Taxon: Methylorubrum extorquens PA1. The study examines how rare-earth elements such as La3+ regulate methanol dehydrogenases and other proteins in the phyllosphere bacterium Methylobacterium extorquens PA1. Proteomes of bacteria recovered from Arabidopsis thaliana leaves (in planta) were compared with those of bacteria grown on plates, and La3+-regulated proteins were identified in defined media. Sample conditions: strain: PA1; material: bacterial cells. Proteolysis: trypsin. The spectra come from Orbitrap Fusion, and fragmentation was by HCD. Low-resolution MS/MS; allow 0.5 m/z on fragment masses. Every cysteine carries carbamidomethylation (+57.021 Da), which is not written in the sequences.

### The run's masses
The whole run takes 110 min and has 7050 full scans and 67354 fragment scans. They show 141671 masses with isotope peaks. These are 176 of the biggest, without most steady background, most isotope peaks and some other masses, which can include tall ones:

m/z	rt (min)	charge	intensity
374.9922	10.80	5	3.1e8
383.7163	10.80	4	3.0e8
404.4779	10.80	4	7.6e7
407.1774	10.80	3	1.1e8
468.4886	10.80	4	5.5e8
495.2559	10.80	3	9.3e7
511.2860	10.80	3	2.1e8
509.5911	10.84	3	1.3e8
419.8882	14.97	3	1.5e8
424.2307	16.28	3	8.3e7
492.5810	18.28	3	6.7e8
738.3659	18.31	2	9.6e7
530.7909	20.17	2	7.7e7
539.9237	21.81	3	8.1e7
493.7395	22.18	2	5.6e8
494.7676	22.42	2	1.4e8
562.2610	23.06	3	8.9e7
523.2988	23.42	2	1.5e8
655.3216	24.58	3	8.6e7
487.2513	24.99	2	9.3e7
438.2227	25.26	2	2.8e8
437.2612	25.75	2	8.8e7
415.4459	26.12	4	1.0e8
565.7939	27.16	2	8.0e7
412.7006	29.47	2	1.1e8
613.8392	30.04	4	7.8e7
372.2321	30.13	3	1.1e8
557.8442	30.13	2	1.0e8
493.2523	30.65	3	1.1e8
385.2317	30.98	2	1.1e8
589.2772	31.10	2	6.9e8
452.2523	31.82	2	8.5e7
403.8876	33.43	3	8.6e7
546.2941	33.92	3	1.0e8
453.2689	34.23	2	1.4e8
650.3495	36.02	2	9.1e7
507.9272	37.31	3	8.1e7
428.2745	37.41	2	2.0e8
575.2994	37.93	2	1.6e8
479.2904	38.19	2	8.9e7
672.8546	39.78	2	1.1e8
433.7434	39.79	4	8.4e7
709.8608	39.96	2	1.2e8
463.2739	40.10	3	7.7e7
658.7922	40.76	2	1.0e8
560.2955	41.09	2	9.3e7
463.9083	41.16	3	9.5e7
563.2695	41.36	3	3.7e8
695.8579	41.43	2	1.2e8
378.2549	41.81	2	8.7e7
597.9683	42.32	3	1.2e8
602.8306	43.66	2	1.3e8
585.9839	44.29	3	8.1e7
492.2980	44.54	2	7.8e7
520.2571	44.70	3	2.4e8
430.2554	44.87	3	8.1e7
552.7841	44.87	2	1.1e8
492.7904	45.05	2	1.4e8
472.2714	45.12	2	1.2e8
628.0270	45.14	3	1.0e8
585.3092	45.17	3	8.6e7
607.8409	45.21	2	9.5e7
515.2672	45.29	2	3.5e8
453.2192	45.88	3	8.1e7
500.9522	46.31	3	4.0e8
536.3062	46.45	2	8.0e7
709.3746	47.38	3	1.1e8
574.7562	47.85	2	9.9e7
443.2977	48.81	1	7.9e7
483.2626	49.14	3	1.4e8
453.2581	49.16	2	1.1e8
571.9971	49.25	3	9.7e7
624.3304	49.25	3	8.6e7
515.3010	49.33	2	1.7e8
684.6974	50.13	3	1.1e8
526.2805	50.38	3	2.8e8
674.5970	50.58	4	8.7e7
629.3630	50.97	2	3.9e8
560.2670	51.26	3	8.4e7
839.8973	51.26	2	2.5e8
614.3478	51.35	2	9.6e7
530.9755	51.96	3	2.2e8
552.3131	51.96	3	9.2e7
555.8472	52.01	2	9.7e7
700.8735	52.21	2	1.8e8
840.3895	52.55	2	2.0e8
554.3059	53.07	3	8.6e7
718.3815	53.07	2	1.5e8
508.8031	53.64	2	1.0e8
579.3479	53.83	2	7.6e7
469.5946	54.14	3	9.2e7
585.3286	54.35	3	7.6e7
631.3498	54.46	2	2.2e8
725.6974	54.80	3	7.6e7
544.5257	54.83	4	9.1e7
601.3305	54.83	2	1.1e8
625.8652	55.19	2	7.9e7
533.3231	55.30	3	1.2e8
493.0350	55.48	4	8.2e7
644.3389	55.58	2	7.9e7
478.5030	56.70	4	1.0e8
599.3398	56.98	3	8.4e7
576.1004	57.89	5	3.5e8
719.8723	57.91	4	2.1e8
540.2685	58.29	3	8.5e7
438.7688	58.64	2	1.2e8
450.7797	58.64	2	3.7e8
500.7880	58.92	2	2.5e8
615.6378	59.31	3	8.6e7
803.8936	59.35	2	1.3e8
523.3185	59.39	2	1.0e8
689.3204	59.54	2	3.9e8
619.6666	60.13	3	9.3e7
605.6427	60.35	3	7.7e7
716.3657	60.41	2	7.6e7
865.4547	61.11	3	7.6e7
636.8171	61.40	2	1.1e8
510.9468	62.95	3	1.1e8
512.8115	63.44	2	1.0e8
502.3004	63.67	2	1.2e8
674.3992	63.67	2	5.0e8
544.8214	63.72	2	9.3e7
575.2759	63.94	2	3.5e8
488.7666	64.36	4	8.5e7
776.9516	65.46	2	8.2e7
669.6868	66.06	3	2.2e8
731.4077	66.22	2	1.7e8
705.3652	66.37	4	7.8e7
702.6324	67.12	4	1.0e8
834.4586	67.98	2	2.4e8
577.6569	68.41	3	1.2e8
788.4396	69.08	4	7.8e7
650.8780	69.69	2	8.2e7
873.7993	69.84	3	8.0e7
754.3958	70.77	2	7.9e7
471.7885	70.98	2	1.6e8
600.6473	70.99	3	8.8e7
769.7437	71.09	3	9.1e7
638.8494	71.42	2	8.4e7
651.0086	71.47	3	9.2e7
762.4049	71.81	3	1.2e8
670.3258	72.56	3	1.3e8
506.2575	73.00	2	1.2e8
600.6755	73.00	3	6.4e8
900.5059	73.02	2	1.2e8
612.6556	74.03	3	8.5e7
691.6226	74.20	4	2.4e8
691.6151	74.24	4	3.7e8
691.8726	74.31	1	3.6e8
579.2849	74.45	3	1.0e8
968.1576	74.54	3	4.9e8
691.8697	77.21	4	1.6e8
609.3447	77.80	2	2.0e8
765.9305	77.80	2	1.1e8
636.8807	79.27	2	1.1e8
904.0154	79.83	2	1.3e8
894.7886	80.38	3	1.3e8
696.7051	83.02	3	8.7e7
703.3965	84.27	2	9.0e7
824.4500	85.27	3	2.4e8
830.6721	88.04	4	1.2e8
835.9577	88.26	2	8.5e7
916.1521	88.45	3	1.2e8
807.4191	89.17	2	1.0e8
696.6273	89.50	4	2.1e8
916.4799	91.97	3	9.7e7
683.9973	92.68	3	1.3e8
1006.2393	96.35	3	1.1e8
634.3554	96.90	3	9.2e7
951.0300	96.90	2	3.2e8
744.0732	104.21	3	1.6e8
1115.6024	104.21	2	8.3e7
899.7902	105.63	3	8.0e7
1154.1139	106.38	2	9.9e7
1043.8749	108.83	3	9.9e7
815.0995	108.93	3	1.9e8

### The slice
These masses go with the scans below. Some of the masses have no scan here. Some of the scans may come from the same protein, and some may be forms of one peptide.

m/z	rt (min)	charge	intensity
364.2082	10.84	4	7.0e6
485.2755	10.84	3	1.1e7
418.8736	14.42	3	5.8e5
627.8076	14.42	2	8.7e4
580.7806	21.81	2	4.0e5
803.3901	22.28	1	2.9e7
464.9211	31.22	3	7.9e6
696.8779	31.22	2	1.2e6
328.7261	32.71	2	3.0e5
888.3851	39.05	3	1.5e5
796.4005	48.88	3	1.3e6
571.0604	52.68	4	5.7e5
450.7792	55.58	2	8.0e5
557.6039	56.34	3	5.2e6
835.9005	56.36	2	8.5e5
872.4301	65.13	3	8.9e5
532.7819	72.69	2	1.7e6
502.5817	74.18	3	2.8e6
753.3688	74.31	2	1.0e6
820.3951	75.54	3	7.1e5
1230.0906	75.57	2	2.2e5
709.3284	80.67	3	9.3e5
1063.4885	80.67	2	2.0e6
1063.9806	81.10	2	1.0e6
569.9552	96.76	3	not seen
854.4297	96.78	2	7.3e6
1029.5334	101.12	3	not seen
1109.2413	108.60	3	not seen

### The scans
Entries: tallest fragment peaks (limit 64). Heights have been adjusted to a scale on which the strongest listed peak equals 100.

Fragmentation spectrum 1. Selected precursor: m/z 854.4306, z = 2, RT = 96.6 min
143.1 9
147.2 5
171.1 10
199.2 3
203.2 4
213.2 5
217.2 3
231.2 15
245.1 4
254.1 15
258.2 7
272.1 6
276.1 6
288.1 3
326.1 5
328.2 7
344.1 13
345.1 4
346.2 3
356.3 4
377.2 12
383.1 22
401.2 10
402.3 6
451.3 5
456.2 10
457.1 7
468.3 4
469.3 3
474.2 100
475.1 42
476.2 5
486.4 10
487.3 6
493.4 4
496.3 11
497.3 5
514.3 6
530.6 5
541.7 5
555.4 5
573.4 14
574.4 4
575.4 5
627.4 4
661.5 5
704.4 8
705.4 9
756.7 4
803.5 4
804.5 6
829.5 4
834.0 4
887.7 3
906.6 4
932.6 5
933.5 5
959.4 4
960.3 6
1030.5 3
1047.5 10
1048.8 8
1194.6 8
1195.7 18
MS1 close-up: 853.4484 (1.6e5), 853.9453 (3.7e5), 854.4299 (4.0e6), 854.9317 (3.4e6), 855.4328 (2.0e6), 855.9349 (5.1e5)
Marked peaks:
  147.2 y1
  276.1 y2
  377.2 y3
  474.2 y4
  573.4 y5
  704.4 y6
  803.5 y7
  932.6 y8
  1047.5 y9
  1194.6 y10
  171.1 b2
  272.1 b3
  401.2 b4
  514.3 b5
  661.5 b6
  258.2 y2-H2O
  456.2 y4-H2O
  1030.5 y9-NH3
  254.1 b3-H2O
  383.1 b4-H2O
  496.3 b5-H2O
  143.1 a2
  486.4 a5
  475.1 y4 13C
  497.3 b5-H2O 13C
  574.4 y5 13C
Call: GLTELFDEVMVPTEK, 99%
Source protein: Transcription termination/antitermination protein NusG (nusG, A0A1S1P0P0, Methylorubrum extorquens)

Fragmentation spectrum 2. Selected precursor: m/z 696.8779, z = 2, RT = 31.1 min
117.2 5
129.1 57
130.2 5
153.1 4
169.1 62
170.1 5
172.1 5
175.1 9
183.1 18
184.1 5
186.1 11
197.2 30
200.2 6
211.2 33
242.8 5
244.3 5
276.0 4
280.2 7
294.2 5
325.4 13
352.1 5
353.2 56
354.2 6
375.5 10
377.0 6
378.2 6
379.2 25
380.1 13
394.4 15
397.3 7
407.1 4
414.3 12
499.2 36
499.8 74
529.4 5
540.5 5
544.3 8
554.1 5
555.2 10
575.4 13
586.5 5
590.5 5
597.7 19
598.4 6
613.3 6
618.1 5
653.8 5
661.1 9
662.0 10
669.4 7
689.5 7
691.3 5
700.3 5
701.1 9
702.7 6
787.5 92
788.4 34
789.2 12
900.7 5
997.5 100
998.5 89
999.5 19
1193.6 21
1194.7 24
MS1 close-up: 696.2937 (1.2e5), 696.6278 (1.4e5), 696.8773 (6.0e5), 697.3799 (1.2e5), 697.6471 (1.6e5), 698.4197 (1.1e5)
Marked peaks:
  175.1 y1
  375.5 y3
  575.4 y5
  787.5 y7
  394.4 y7++
  900.7 y8
  997.5 y9
  499.2 y9++
  1193.6 y11
  597.7 y11++
  200.2 b2
  183.1 b2-NH3
  280.2 b3-NH3
  378.2 b4-H2O
  379.2 b4-NH3
  172.1 a2
  788.4 y7 13C
Call: AKPVPIPDAEAER, 98%
Source protein: Transcription termination/antitermination protein NusG (nusG, A0A1S1P0P0, Methylorubrum extorquens)

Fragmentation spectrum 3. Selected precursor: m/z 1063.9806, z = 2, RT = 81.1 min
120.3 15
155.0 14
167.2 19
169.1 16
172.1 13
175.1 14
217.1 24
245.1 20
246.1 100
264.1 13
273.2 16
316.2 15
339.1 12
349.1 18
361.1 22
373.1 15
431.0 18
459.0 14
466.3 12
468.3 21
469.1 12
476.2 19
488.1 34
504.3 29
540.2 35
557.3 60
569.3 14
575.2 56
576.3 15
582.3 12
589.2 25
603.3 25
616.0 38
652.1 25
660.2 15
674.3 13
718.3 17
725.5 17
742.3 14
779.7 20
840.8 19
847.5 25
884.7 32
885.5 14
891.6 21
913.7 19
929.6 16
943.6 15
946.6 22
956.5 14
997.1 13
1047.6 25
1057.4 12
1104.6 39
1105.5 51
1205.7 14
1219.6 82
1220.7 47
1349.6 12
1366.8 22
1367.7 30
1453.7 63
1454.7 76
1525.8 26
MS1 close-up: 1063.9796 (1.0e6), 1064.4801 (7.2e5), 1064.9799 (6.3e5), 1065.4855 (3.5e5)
Marked peaks:
  175.1 y1
  246.1 y2
  361.1 y3
  476.2 y4
  718.3 y6
  847.5 y7
  946.6 y8
  1047.6 y9
  1104.6 y10
  1219.6 y11
  1366.8 y12
  1453.7 y13
  913.7 y17++
  603.3 b6
  674.3 b7
  929.6 y8-NH3
  169.1 b2-H2O
  120.3 immonium F
  1220.7 y11 13C
Call: VSDGPFASFN[+0.9840]GTVEEIDDAR, 95%
Source protein: Transcription termination/antitermination protein NusG (nusG, A0A1S1P0P0, Methylorubrum extorquens)

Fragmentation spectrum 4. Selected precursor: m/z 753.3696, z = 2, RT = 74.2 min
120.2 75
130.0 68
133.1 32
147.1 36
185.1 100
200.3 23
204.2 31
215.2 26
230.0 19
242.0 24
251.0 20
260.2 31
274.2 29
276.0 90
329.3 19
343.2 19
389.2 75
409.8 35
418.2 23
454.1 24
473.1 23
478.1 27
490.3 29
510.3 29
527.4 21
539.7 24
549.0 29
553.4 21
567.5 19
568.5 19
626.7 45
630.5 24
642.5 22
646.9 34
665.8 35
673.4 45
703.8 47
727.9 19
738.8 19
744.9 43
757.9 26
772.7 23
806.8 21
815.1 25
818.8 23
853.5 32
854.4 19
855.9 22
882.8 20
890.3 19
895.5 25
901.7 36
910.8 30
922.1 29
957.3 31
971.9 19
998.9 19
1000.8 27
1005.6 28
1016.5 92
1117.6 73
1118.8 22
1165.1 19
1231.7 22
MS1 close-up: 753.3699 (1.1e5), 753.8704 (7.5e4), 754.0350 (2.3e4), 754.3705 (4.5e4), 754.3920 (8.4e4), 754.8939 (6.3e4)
Marked peaks:
  147.1 y1
  260.2 y2
  510.3 y4
  673.4 y5
  901.7 y7
  1016.5 y8
  1117.6 y9
  276.0 b2
  389.2 b3
  490.3 b4
  567.5 b9++
  133.1 a1
  1118.8 y9 13C
Call: CDLTDEVYHLIK, 99%
Source protein: Transcription termination/antitermination protein NusG (nusG, A0A1S1P0P0, Methylorubrum extorquens)

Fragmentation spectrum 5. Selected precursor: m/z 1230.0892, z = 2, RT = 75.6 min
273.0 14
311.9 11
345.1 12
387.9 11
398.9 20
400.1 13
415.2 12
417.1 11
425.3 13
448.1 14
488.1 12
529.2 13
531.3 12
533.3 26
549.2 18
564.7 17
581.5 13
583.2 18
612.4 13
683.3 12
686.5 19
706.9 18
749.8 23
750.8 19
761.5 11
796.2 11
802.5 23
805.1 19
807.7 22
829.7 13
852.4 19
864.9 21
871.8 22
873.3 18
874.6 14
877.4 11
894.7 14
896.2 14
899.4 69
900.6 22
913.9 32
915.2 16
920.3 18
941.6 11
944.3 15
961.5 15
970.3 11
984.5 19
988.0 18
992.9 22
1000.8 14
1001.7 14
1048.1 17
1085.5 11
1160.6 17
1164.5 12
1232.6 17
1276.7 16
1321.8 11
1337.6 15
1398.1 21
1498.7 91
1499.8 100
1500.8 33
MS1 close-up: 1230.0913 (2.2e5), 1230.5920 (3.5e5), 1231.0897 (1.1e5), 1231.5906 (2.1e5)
Marked peaks:
  448.1 y3
  549.2 y4
  802.5 y7
  899.4 y8
  1160.6 y10
  1498.7 y14
  761.5 b7
  961.5 b9
  531.3 y4-H2O
  583.2 b6-H2O
  900.6 y8 13C
  1499.8 y14 13C
Call: IGEETACSLPGIACTPGPVTCLR, 90%
Source protein: Uncharacterized protein (BK022_16385, A0A1S1P3K7, Methylorubrum extorquens)

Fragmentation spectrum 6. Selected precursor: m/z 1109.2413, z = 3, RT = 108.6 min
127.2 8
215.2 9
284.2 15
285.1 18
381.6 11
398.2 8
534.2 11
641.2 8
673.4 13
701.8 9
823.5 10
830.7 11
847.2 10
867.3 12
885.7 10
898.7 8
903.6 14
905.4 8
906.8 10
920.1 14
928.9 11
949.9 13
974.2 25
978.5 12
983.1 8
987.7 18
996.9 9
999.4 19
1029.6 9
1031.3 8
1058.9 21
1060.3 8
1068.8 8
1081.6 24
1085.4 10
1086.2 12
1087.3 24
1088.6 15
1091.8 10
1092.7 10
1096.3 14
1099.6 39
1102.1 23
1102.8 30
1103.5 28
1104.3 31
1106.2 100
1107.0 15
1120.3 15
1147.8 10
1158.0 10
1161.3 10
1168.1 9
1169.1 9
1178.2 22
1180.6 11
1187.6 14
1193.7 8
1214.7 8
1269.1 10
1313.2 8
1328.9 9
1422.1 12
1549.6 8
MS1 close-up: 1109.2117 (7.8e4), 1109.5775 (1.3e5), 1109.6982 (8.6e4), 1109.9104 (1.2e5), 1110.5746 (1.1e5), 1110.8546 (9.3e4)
Marked peaks: nothing assigned
Call: unknown

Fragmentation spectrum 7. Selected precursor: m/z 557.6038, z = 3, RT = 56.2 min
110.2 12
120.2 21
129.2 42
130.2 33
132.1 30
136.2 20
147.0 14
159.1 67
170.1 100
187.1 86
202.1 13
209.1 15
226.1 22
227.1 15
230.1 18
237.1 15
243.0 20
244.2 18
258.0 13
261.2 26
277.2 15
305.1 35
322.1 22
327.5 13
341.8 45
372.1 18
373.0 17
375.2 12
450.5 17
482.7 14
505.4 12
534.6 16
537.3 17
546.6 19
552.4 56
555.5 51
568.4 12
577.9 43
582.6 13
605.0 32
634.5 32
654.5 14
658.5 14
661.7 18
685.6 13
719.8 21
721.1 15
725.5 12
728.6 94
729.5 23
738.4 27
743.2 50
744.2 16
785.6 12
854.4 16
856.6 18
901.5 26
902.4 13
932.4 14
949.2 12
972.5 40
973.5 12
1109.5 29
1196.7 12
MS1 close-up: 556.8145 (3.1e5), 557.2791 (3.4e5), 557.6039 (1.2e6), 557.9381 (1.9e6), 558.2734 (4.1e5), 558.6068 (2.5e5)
Marked peaks:
  147.0 y1
  261.2 y2
  537.3 y4
  738.4 y6
  901.5 y7
  972.5 y8
  1109.5 y9
  555.5 y9++
  605.0 y10++
  661.7 y11++
  743.2 y12++
  129.2 y1-H2O
  322.1 a2
  110.2 immonium H
  120.2 immonium F
  136.2 immonium Y
  159.1 immonium W
  902.4 y7 13C
  973.5 y8 13C
Call: WYIVHAYSNFENK, 99%
Source protein: Transcription termination/antitermination protein NusG (nusG, A0A1S1P0P0, Methylorubrum extorquens)

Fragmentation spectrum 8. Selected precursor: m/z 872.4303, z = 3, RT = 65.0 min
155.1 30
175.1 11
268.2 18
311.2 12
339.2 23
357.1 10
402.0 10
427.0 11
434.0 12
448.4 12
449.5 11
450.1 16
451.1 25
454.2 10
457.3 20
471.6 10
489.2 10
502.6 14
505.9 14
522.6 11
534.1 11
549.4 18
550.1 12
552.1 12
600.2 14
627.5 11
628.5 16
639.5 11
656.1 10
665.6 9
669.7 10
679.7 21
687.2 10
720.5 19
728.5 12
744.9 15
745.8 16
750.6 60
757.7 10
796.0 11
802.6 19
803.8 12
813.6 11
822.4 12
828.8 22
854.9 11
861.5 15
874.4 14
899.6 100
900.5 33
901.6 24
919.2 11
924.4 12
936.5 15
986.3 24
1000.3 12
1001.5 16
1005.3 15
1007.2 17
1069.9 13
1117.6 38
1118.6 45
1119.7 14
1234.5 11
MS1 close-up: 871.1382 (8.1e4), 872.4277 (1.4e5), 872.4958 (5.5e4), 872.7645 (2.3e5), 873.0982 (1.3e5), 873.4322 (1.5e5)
Against scan 5, this peptide measures about 156.11 Da heavier. Recurring here: that scan's y3, y4, y7 and y8. Moved by the same mass: scan 5's b9 to 1117.6 (b10 here).
Marked peaks:
  175.1 y1
  448.4 y3
  549.4 y4
  802.6 y7
  402.0 y7++
  899.6 y8
  1117.6 b10
  627.5 b12-H2O++
  728.5 b14++ or y6-NH3
  803.8 y7 13C
  900.5 y8 13C
Call: RIGEETACSLPGIACTPGPVTCLR, 90%
Source protein: Uncharacterized protein (BK022_16385, A0A1S1P3K7, Methylorubrum extorquens)

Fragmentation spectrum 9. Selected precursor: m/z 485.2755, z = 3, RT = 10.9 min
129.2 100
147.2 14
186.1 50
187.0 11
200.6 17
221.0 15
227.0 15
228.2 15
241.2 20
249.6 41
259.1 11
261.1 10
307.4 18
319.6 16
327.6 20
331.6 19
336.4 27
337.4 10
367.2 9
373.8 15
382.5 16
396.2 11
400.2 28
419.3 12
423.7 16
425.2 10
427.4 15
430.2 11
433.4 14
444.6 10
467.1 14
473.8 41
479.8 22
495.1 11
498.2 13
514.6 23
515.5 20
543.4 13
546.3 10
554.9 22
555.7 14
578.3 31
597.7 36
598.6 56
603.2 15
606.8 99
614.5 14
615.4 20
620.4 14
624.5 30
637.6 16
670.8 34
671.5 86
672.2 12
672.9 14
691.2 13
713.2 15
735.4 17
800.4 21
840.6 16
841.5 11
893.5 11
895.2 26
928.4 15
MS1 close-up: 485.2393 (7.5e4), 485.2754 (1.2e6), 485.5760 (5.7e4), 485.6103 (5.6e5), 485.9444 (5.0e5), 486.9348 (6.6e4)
Marked peaks:
  147.2 y1
  400.2 y3
  614.5 y5
  671.5 y6
  336.4 y6++
  800.4 y7
  928.4 y8
  514.6 y9++
  578.3 y10++
  606.8 y11++
  670.8 y12++
  427.4 b4
  840.6 b8
  129.2 y1-H2O
  841.5 b8 13C
Call: IKGQVQEGVDRPK, 99%
Source protein: Transcription termination/antitermination protein NusG (nusG, A0A1S1P0P0, Methylorubrum extorquens)

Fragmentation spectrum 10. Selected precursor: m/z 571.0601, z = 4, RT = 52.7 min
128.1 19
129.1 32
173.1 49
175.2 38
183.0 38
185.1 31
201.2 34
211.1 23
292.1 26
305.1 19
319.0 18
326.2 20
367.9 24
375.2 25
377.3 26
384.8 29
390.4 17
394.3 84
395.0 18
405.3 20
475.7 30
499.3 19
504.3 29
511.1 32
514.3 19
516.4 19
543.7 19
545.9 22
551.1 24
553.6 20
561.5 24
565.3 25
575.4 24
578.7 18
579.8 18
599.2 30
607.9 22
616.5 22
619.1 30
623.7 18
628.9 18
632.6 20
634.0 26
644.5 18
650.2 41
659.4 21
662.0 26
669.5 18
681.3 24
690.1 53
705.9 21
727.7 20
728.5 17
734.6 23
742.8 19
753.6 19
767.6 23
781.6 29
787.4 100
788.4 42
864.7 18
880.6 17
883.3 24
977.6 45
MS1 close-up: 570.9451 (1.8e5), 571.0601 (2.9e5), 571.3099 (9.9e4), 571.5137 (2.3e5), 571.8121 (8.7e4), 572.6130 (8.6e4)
Against scan 2, the neutral mass is about 888.47 Da heavier. Shared peaks include that scan's y1, y3, y7 and y7++.
Marked peaks:
  175.2 y1
  375.2 y3
  504.3 y4
  787.4 y7
  394.3 y7++
  201.2 b2
  405.3 b4
  634.0 b13-H2O++
  880.6 b18-H2O++
  173.1 a2
  377.3 a4
  499.3 y9++ or b15+++
  575.4 b6 or y5
  788.4 y7 13C
Call: VTGFLGADKAKPVPIPDAEAER, 99%
Source protein: Transcription termination/antitermination protein NusG (nusG, A0A1S1P0P0, Methylorubrum extorquens)

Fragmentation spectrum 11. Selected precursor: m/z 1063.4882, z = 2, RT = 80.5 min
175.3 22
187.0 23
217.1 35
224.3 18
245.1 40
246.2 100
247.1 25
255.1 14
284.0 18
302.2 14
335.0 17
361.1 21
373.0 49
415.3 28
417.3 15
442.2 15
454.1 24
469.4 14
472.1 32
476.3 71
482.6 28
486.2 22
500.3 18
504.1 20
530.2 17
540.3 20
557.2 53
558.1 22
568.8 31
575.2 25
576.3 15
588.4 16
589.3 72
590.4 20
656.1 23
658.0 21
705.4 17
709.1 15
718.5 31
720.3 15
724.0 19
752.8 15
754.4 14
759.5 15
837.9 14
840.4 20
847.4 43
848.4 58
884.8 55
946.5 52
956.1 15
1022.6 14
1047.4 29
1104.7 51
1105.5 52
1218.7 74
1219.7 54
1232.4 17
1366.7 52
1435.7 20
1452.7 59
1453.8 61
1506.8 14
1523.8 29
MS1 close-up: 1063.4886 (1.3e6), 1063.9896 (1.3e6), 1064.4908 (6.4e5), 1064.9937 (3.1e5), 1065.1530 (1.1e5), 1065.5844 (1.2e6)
Compared with scan 3, the neutral mass is about 0.98 Da lighter. Recurring here: that scan's y1, y2, y3, y4, y6, y7, y8 and y10.
Marked peaks:
  175.3 y1
  246.2 y2
  361.1 y3
  476.3 y4
  589.3 y5
  718.5 y6
  847.4 y7
  946.5 y8
  1104.7 y10
  1218.7 y11
  1452.7 y13
  1523.8 y14
  884.8 y16++
  187.0 b2
  302.2 b3
  1022.6 b10
  1435.7 y13-NH3
  1506.8 y14-NH3
  590.4 y5 13C
  1219.7 y11 13C
  1453.8 y13 13C
Call: VSDGPFASFNGTVEEIDDAR, 99%
Source protein: Transcription termination/antitermination protein NusG (nusG, A0A1S1P0P0, Methylorubrum extorquens)

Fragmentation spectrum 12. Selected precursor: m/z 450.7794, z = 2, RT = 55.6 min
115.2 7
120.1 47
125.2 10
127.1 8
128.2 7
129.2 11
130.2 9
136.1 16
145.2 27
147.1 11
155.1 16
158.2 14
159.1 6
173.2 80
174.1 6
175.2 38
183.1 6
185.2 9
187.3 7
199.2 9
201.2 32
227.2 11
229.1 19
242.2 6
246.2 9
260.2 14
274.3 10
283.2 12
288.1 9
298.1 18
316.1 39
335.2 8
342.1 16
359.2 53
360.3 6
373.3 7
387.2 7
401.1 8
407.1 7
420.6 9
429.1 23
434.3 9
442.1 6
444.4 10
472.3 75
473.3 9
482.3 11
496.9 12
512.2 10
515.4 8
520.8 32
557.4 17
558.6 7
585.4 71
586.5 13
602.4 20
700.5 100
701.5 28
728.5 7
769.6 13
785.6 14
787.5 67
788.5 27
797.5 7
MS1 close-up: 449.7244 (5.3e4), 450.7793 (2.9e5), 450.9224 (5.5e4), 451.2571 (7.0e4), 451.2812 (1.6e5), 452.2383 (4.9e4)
Marked peaks:
  175.2 y1
  246.2 y2
  359.2 y3
  472.3 y4
  585.4 y5
  700.5 y6
  787.5 y7
  201.2 b2
  316.1 b3
  183.1 b2-H2O
  298.1 b3-H2O
  173.2 a2
  288.1 a3
  360.3 y3 13C
  473.3 y4 13C
  586.5 y5 13C
  701.5 y6 13C
  788.5 y7 13C
Call: LSDLLLAR, 99%
Source protein: Cobalamin B12-binding domain-containing protein (KEC54_27450, A0AAX3WEQ4, Methylorubrum extorquens)

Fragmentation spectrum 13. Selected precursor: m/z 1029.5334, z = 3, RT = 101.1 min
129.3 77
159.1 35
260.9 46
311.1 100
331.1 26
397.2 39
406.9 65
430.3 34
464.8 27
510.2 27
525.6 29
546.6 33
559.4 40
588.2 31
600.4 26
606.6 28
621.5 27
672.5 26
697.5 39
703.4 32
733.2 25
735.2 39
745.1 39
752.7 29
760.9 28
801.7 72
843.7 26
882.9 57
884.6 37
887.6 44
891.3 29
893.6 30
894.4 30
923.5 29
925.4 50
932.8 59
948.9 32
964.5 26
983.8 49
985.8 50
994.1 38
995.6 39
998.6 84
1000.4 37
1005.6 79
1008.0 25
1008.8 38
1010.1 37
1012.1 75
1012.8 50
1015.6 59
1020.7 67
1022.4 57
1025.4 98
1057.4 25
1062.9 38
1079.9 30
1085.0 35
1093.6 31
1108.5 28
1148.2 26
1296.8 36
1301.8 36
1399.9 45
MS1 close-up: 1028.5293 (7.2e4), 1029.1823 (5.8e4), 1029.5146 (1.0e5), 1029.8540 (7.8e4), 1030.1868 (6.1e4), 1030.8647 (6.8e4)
Marked peaks: nothing assigned
Call: unidentified

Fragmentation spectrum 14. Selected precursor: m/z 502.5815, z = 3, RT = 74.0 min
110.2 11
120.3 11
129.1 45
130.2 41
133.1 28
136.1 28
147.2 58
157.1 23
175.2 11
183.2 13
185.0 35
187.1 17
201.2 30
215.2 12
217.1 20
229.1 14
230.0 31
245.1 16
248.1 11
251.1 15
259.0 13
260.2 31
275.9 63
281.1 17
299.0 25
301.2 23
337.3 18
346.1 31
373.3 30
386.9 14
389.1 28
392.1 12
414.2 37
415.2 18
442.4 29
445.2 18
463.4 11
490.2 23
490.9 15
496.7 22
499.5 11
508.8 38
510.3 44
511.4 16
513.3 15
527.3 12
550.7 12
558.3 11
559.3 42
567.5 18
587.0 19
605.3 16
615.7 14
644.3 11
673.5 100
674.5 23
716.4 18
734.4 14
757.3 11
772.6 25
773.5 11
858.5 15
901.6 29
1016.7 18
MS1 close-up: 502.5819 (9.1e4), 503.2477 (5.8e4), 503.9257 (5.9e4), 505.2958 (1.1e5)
The same neutral mass as scan 4, in a different charge state and at about the same time. Recurring here: scan 4's b3, b4, b9++, y1, y2, y4, y7 and y8.
Marked peaks:
  147.2 y1
  260.2 y2
  373.3 y3
  510.3 y4
  337.3 y5++
  772.6 y6
  386.9 y6++
  901.6 y7
  1016.7 y8
  508.8 y8++
  559.3 y9++
  615.7 y10++
  275.9 b2
  389.1 b3
  490.2 b4
  605.3 b5
  734.4 b6
  567.5 b9++
  129.1 y1-H2O
  558.3 b9-H2O++
  248.1 a2
  673.5 y5 or y11++
  496.7 precursor-H2O+++
  110.2 immonium H
  136.1 immonium Y
  511.4 y4 13C
  773.5 y6 13C
Call: CDLTDEVYHLIK, 99%
Source protein: Transcription termination/antitermination protein NusG (nusG, A0A1S1P0P0, Methylorubrum extorquens)

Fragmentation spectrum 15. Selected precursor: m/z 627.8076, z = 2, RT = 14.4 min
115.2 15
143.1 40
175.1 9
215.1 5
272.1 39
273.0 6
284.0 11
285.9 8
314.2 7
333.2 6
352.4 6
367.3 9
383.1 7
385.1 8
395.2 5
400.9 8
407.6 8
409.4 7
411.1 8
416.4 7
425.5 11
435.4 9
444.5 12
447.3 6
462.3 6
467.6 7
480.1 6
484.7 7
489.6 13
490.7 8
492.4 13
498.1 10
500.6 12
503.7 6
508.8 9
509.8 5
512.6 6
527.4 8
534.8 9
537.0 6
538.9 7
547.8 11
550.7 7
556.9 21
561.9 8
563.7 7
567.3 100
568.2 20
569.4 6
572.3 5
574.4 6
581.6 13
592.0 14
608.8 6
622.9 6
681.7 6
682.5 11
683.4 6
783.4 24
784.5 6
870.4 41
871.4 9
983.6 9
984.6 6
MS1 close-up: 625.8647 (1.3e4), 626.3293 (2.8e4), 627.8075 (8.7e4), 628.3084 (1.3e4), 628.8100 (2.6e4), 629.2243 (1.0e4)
Marked peaks:
  175.1 y1
  333.2 y3
  567.3 y5
  783.4 y7
  870.4 y8
  983.6 y9
  492.4 y9++
  556.9 y10++
  143.1 b2
  272.1 b3
  385.1 b4
  547.8 y10-H2O++
  367.3 b4-H2O
  115.2 a2
  568.2 y5 13C
  784.5 y7 13C
  871.4 y8 13C
  984.6 y9 13C
Call: AAELSTDPHSAR, 99%
Source protein: a variant or close relative of Uncharacterized protein (BK022_16385, A0A1S1P3K7, Methylorubrum extorquens)

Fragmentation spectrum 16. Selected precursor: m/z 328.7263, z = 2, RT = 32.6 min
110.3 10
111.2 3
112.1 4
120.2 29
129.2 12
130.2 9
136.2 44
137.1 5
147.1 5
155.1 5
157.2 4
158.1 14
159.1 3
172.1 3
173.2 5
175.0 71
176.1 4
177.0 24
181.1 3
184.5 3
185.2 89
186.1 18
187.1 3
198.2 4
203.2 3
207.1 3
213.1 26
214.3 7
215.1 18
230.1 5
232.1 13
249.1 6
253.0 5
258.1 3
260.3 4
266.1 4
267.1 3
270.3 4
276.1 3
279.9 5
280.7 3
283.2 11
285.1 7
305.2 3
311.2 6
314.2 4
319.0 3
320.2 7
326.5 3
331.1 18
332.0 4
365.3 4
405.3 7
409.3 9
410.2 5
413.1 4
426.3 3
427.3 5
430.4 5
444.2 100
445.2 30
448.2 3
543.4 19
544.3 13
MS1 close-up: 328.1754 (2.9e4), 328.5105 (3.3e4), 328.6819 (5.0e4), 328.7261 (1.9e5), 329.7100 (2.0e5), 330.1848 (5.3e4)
Marked peaks: nothing assigned
Call: no reliable match

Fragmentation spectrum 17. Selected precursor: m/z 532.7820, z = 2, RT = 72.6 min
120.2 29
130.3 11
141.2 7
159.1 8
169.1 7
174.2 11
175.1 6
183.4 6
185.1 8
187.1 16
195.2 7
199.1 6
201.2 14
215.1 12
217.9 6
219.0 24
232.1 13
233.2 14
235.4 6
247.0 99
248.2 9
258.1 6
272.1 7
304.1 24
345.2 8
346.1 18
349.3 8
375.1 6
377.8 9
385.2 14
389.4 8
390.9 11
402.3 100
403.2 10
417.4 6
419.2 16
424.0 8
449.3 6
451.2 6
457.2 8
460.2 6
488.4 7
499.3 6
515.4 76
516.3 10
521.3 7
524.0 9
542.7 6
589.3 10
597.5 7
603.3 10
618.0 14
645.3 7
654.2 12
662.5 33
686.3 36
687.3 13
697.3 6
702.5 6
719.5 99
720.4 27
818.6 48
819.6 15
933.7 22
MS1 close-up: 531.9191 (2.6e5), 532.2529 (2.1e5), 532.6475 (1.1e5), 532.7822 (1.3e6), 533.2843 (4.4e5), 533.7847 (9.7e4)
Marked peaks:
  232.1 y2
  345.2 y3
  402.3 y4
  515.4 y5
  662.5 y6
  719.5 y7
  818.6 y8
  247.0 b2
  346.1 b3
  403.2 b4
  215.1 y2-NH3
  385.2 b4-H2O
  219.0 a2
  524.0 precursor-H2O++
  120.2 immonium F
  516.3 y5 13C
  819.6 y8 13C
Call: MDVGFIGLGR, 99%
Source protein: Putative NAD-binding dehydrogenase, putative 2-hydroxy-3-oxopropionate reductase (TK0001_2611, A0A2N9APH7, Methylorubrum extorquens)

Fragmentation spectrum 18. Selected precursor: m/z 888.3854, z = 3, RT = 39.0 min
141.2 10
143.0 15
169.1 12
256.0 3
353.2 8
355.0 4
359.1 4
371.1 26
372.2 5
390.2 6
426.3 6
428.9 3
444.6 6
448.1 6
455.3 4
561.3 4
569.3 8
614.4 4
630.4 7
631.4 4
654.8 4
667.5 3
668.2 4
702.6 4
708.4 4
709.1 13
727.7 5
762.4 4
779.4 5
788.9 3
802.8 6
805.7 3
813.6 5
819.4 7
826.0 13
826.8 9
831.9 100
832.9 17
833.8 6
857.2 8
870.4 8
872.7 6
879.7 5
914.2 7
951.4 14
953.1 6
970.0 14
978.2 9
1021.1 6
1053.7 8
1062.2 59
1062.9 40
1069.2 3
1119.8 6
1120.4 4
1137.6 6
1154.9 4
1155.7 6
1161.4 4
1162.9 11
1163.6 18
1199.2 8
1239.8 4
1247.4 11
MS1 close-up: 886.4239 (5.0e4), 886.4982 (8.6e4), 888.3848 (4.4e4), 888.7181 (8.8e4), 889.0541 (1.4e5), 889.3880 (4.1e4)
Marked peaks:
  779.4 y6
  390.2 y6++
  1137.6 y9
  569.3 y9++
  978.2 y16++
  1062.2 y18++
  1162.9 y20++
  1247.4 y22++
  831.9 y22+++
  426.3 b5
  709.1 b8
  1120.4 y9-NH3
  819.4 b9-H2O
  143.0 a2
  826.0 y22-H2O+++ or y22-NH3+++
  857.2 b16++ or y14++
  951.4 y8 or b10
Call: AVPASDPAQNQSCAEWGDGCKVCR, 90%
Source protein: Uncharacterized protein (BK022_16385, A0A1S1P3K7, Methylorubrum extorquens)

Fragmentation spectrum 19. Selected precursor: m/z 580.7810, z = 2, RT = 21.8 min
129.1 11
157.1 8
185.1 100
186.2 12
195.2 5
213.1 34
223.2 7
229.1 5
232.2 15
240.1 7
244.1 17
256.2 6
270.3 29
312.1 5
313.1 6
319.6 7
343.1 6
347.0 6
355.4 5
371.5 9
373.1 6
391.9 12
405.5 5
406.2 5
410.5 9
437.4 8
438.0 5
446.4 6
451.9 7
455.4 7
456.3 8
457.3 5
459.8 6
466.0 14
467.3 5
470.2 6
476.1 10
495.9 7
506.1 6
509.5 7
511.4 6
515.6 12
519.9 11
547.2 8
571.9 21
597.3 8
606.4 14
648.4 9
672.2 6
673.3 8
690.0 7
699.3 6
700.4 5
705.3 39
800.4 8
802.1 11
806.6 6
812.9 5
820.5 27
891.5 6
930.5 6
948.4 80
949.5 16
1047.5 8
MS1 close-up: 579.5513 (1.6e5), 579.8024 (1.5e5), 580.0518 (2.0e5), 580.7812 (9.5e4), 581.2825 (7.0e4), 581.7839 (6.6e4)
Marked peaks:
  232.2 y2
  476.1 y4
  547.2 y5
  648.4 y6
  705.3 y7
  820.5 y8
  891.5 y9
  446.4 y9++
  948.4 y10
  1047.5 y11
  213.1 b2
  270.3 b3
  456.3 b5
  157.1 y1-H2O
  437.4 y9-H2O++
  930.5 y10-H2O
  195.2 b2-H2O
  185.1 a2
  571.9 precursor-H2O++
  949.5 y10 13C
Call: LVGADGTAEDGR, 99%
Source protein: Cobalamin B12-binding domain-containing protein (KEC54_27450, A0AAX3WEQ4, Methylorubrum extorquens)

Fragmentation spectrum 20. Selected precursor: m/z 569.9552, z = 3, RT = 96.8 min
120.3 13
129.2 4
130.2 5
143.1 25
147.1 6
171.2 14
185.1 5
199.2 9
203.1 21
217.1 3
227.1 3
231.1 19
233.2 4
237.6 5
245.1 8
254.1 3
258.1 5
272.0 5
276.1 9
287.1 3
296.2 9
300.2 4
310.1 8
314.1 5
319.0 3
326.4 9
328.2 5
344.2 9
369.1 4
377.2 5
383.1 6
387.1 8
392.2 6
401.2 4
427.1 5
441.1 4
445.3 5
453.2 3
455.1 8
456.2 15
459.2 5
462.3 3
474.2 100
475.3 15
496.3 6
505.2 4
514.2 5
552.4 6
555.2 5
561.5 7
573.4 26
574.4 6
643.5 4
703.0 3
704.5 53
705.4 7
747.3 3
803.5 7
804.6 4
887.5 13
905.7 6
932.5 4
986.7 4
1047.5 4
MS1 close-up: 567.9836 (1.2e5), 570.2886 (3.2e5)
Same neutral mass as scan 1, in a different charge state and at about the same time. The peaks in common include that scan's y2, y3, y4, y5, y6, y7, y8 and y9.
Marked peaks:
  147.1 y1
  276.1 y2
  377.2 y3
  474.2 y4
  573.4 y5
  704.5 y6
  803.5 y7
  932.5 y8
  1047.5 y9
  171.2 b2
  401.2 b4
  514.2 b5
  456.2 y4-H2O
  254.1 b3-H2O
  496.3 b5-H2O
  643.5 b6-H2O
  887.5 b8-H2O
  143.1 a2
  120.3 immonium F
  475.3 y4 13C
  574.4 y5 13C
  705.4 y6 13C
  804.6 y7 13C
Call: GLTELFDEVMVPTEK, 99%
Source protein: Transcription termination/antitermination protein NusG (nusG, A0A1S1P0P0, Methylorubrum extorquens)

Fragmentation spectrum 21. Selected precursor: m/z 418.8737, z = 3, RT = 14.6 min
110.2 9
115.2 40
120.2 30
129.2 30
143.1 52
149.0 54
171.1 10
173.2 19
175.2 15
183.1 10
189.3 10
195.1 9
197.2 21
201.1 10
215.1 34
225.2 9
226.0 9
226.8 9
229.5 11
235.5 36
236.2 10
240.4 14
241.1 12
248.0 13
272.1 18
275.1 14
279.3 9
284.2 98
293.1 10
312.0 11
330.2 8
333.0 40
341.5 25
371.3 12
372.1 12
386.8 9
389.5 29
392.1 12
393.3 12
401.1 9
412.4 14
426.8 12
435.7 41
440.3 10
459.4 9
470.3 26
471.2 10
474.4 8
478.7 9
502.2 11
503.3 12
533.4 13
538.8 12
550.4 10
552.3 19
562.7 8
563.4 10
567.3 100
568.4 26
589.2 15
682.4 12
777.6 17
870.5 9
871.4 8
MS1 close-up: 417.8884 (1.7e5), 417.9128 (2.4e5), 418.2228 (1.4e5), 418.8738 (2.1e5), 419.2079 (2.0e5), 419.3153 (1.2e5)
The same neutral mass as scan 15, in a different charge state and at about the same time. The peaks in common include scan 15's b2, b3, y1, y5 and y8.
Marked peaks:
  175.2 y1
  470.3 y4
  567.3 y5
  284.2 y5++
  682.4 y6
  870.5 y8
  435.7 y8++
  143.1 b2
  272.1 b3
  393.3 b8++
  115.2 a2
  471.2 y4 13C
  568.4 y5 13C
Call: AAELSTDPHSAR, 99%
Source protein: a variant or close relative of Uncharacterized protein (BK022_16385, A0A1S1P3K7, Methylorubrum extorquens)

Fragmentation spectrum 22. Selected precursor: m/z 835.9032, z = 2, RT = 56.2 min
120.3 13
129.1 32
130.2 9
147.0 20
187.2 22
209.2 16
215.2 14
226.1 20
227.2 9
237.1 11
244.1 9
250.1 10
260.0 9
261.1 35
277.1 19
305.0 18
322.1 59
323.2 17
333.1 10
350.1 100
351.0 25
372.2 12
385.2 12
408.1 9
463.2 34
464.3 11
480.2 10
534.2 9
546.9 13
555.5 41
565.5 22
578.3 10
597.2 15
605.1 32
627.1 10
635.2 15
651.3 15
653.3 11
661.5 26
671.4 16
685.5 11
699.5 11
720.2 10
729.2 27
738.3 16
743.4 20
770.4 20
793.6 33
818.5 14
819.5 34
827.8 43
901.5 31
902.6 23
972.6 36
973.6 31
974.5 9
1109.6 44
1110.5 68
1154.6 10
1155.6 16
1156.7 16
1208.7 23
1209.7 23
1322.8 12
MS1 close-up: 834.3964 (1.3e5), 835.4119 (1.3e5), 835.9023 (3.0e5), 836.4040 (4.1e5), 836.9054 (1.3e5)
The same neutral mass as scan 7, at another charge and at about the same time. Shared peaks include scan 7's y2, y6, y7, y8, y9, y9++, y10++ and y11++.
Marked peaks:
  147.0 y1
  261.1 y2
  651.3 y5
  738.3 y6
  901.5 y7
  972.6 y8
  1109.6 y9
  555.5 y9++
  1208.7 y10
  605.1 y10++
  661.5 y11++
  350.1 b2
  463.2 b3
  699.5 b5
  770.4 b6
  129.1 y1-H2O
  244.1 y2-NH3
  372.2 y3-H2O
  322.1 a2
  534.2 a4
  671.4 a5
  827.8 precursor-NH3++
  120.3 immonium F
  351.0 b2 13C
  464.3 b3 13C
Call: WYIVHAYSNFENK, 99%
Source protein: Transcription termination/antitermination protein NusG (nusG, A0A1S1P0P0, Methylorubrum extorquens)

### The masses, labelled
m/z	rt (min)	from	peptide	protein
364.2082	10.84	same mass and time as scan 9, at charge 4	IKGQVQEGVDRPK	nusG
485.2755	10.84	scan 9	IKGQVQEGVDRPK	nusG
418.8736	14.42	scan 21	AAELSTDPHSAR	a variant or close relative of Uncharacterized protein (A0A1S1P3K7)
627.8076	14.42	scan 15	AAELSTDPHSAR	a variant or close relative of Uncharacterized protein (A0A1S1P3K7)
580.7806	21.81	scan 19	LVGADGTAEDGR	Cobalamin B12-binding domain-containing protein (A0AAX3WEQ4)
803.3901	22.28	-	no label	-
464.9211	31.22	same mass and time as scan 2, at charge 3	AKPVPIPDAEAER	nusG
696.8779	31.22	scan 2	AKPVPIPDAEAER	nusG
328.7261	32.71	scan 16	no label	-
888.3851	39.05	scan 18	AVPASDPAQNQSCAEWGDGCKVCR	Uncharacterized protein (A0A1S1P3K7)
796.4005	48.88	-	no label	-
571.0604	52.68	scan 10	VTGFLGADKAKPVPIPDAEAER	nusG
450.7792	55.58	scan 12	LSDLLLAR	Cobalamin B12-binding domain-containing protein (A0AAX3WEQ4)
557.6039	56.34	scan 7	WYIVHAYSNFENK	nusG
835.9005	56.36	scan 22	WYIVHAYSNFENK	nusG
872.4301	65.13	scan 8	RIGEETACSLPGIACTPGPVTCLR	Uncharacterized protein (A0A1S1P3K7)
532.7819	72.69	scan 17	MDVGFIGLGR	Putative NAD-binding dehydrogenase, putative 2-hydroxy-3-oxopropionate reductase (A0A2N9APH7)
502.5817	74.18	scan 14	CDLTDEVYHLIK	nusG
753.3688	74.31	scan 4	CDLTDEVYHLIK	nusG
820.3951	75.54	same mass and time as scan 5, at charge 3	IGEETACSLPGIACTPGPVTCLR	Uncharacterized protein (A0A1S1P3K7)
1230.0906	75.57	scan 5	IGEETACSLPGIACTPGPVTCLR	Uncharacterized protein (A0A1S1P3K7)
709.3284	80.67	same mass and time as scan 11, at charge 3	VSDGPFASFNGTVEEIDDAR	nusG
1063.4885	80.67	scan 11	VSDGPFASFNGTVEEIDDAR	nusG
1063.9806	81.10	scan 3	VSDGPFASFN[+0.9840]GTVEEIDDAR	nusG
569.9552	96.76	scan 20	GLTELFDEVMVPTEK	nusG
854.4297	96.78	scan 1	GLTELFDEVMVPTEK	nusG
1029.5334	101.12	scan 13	no label	-
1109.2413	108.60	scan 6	no label	-

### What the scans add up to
- Scans 1, 2, 3, 4, 7, 9, 10, 11, 14, 20 and 22: 7 peptides of Transcription termination/antitermination protein NusG (nusG, A0A1S1P0P0, Methylorubrum extorquens). These scans cover residues 5-17, 30-44, 69-80, 85-119 and 132-151 of its 177 residues.
- Scans 5, 8, 15, 18 and 21: 4 peptides of Uncharacterized protein (BK022_16385, A0A1S1P3K7, Methylorubrum extorquens) or of its close relatives.
- Scans 12 and 19: 2 peptides of Cobalamin B12-binding domain-containing protein (KEC54_27450, A0AAX3WEQ4, Methylorubrum extorquens). These scans cover residues 84-91 and 267-278 of its 295 residues.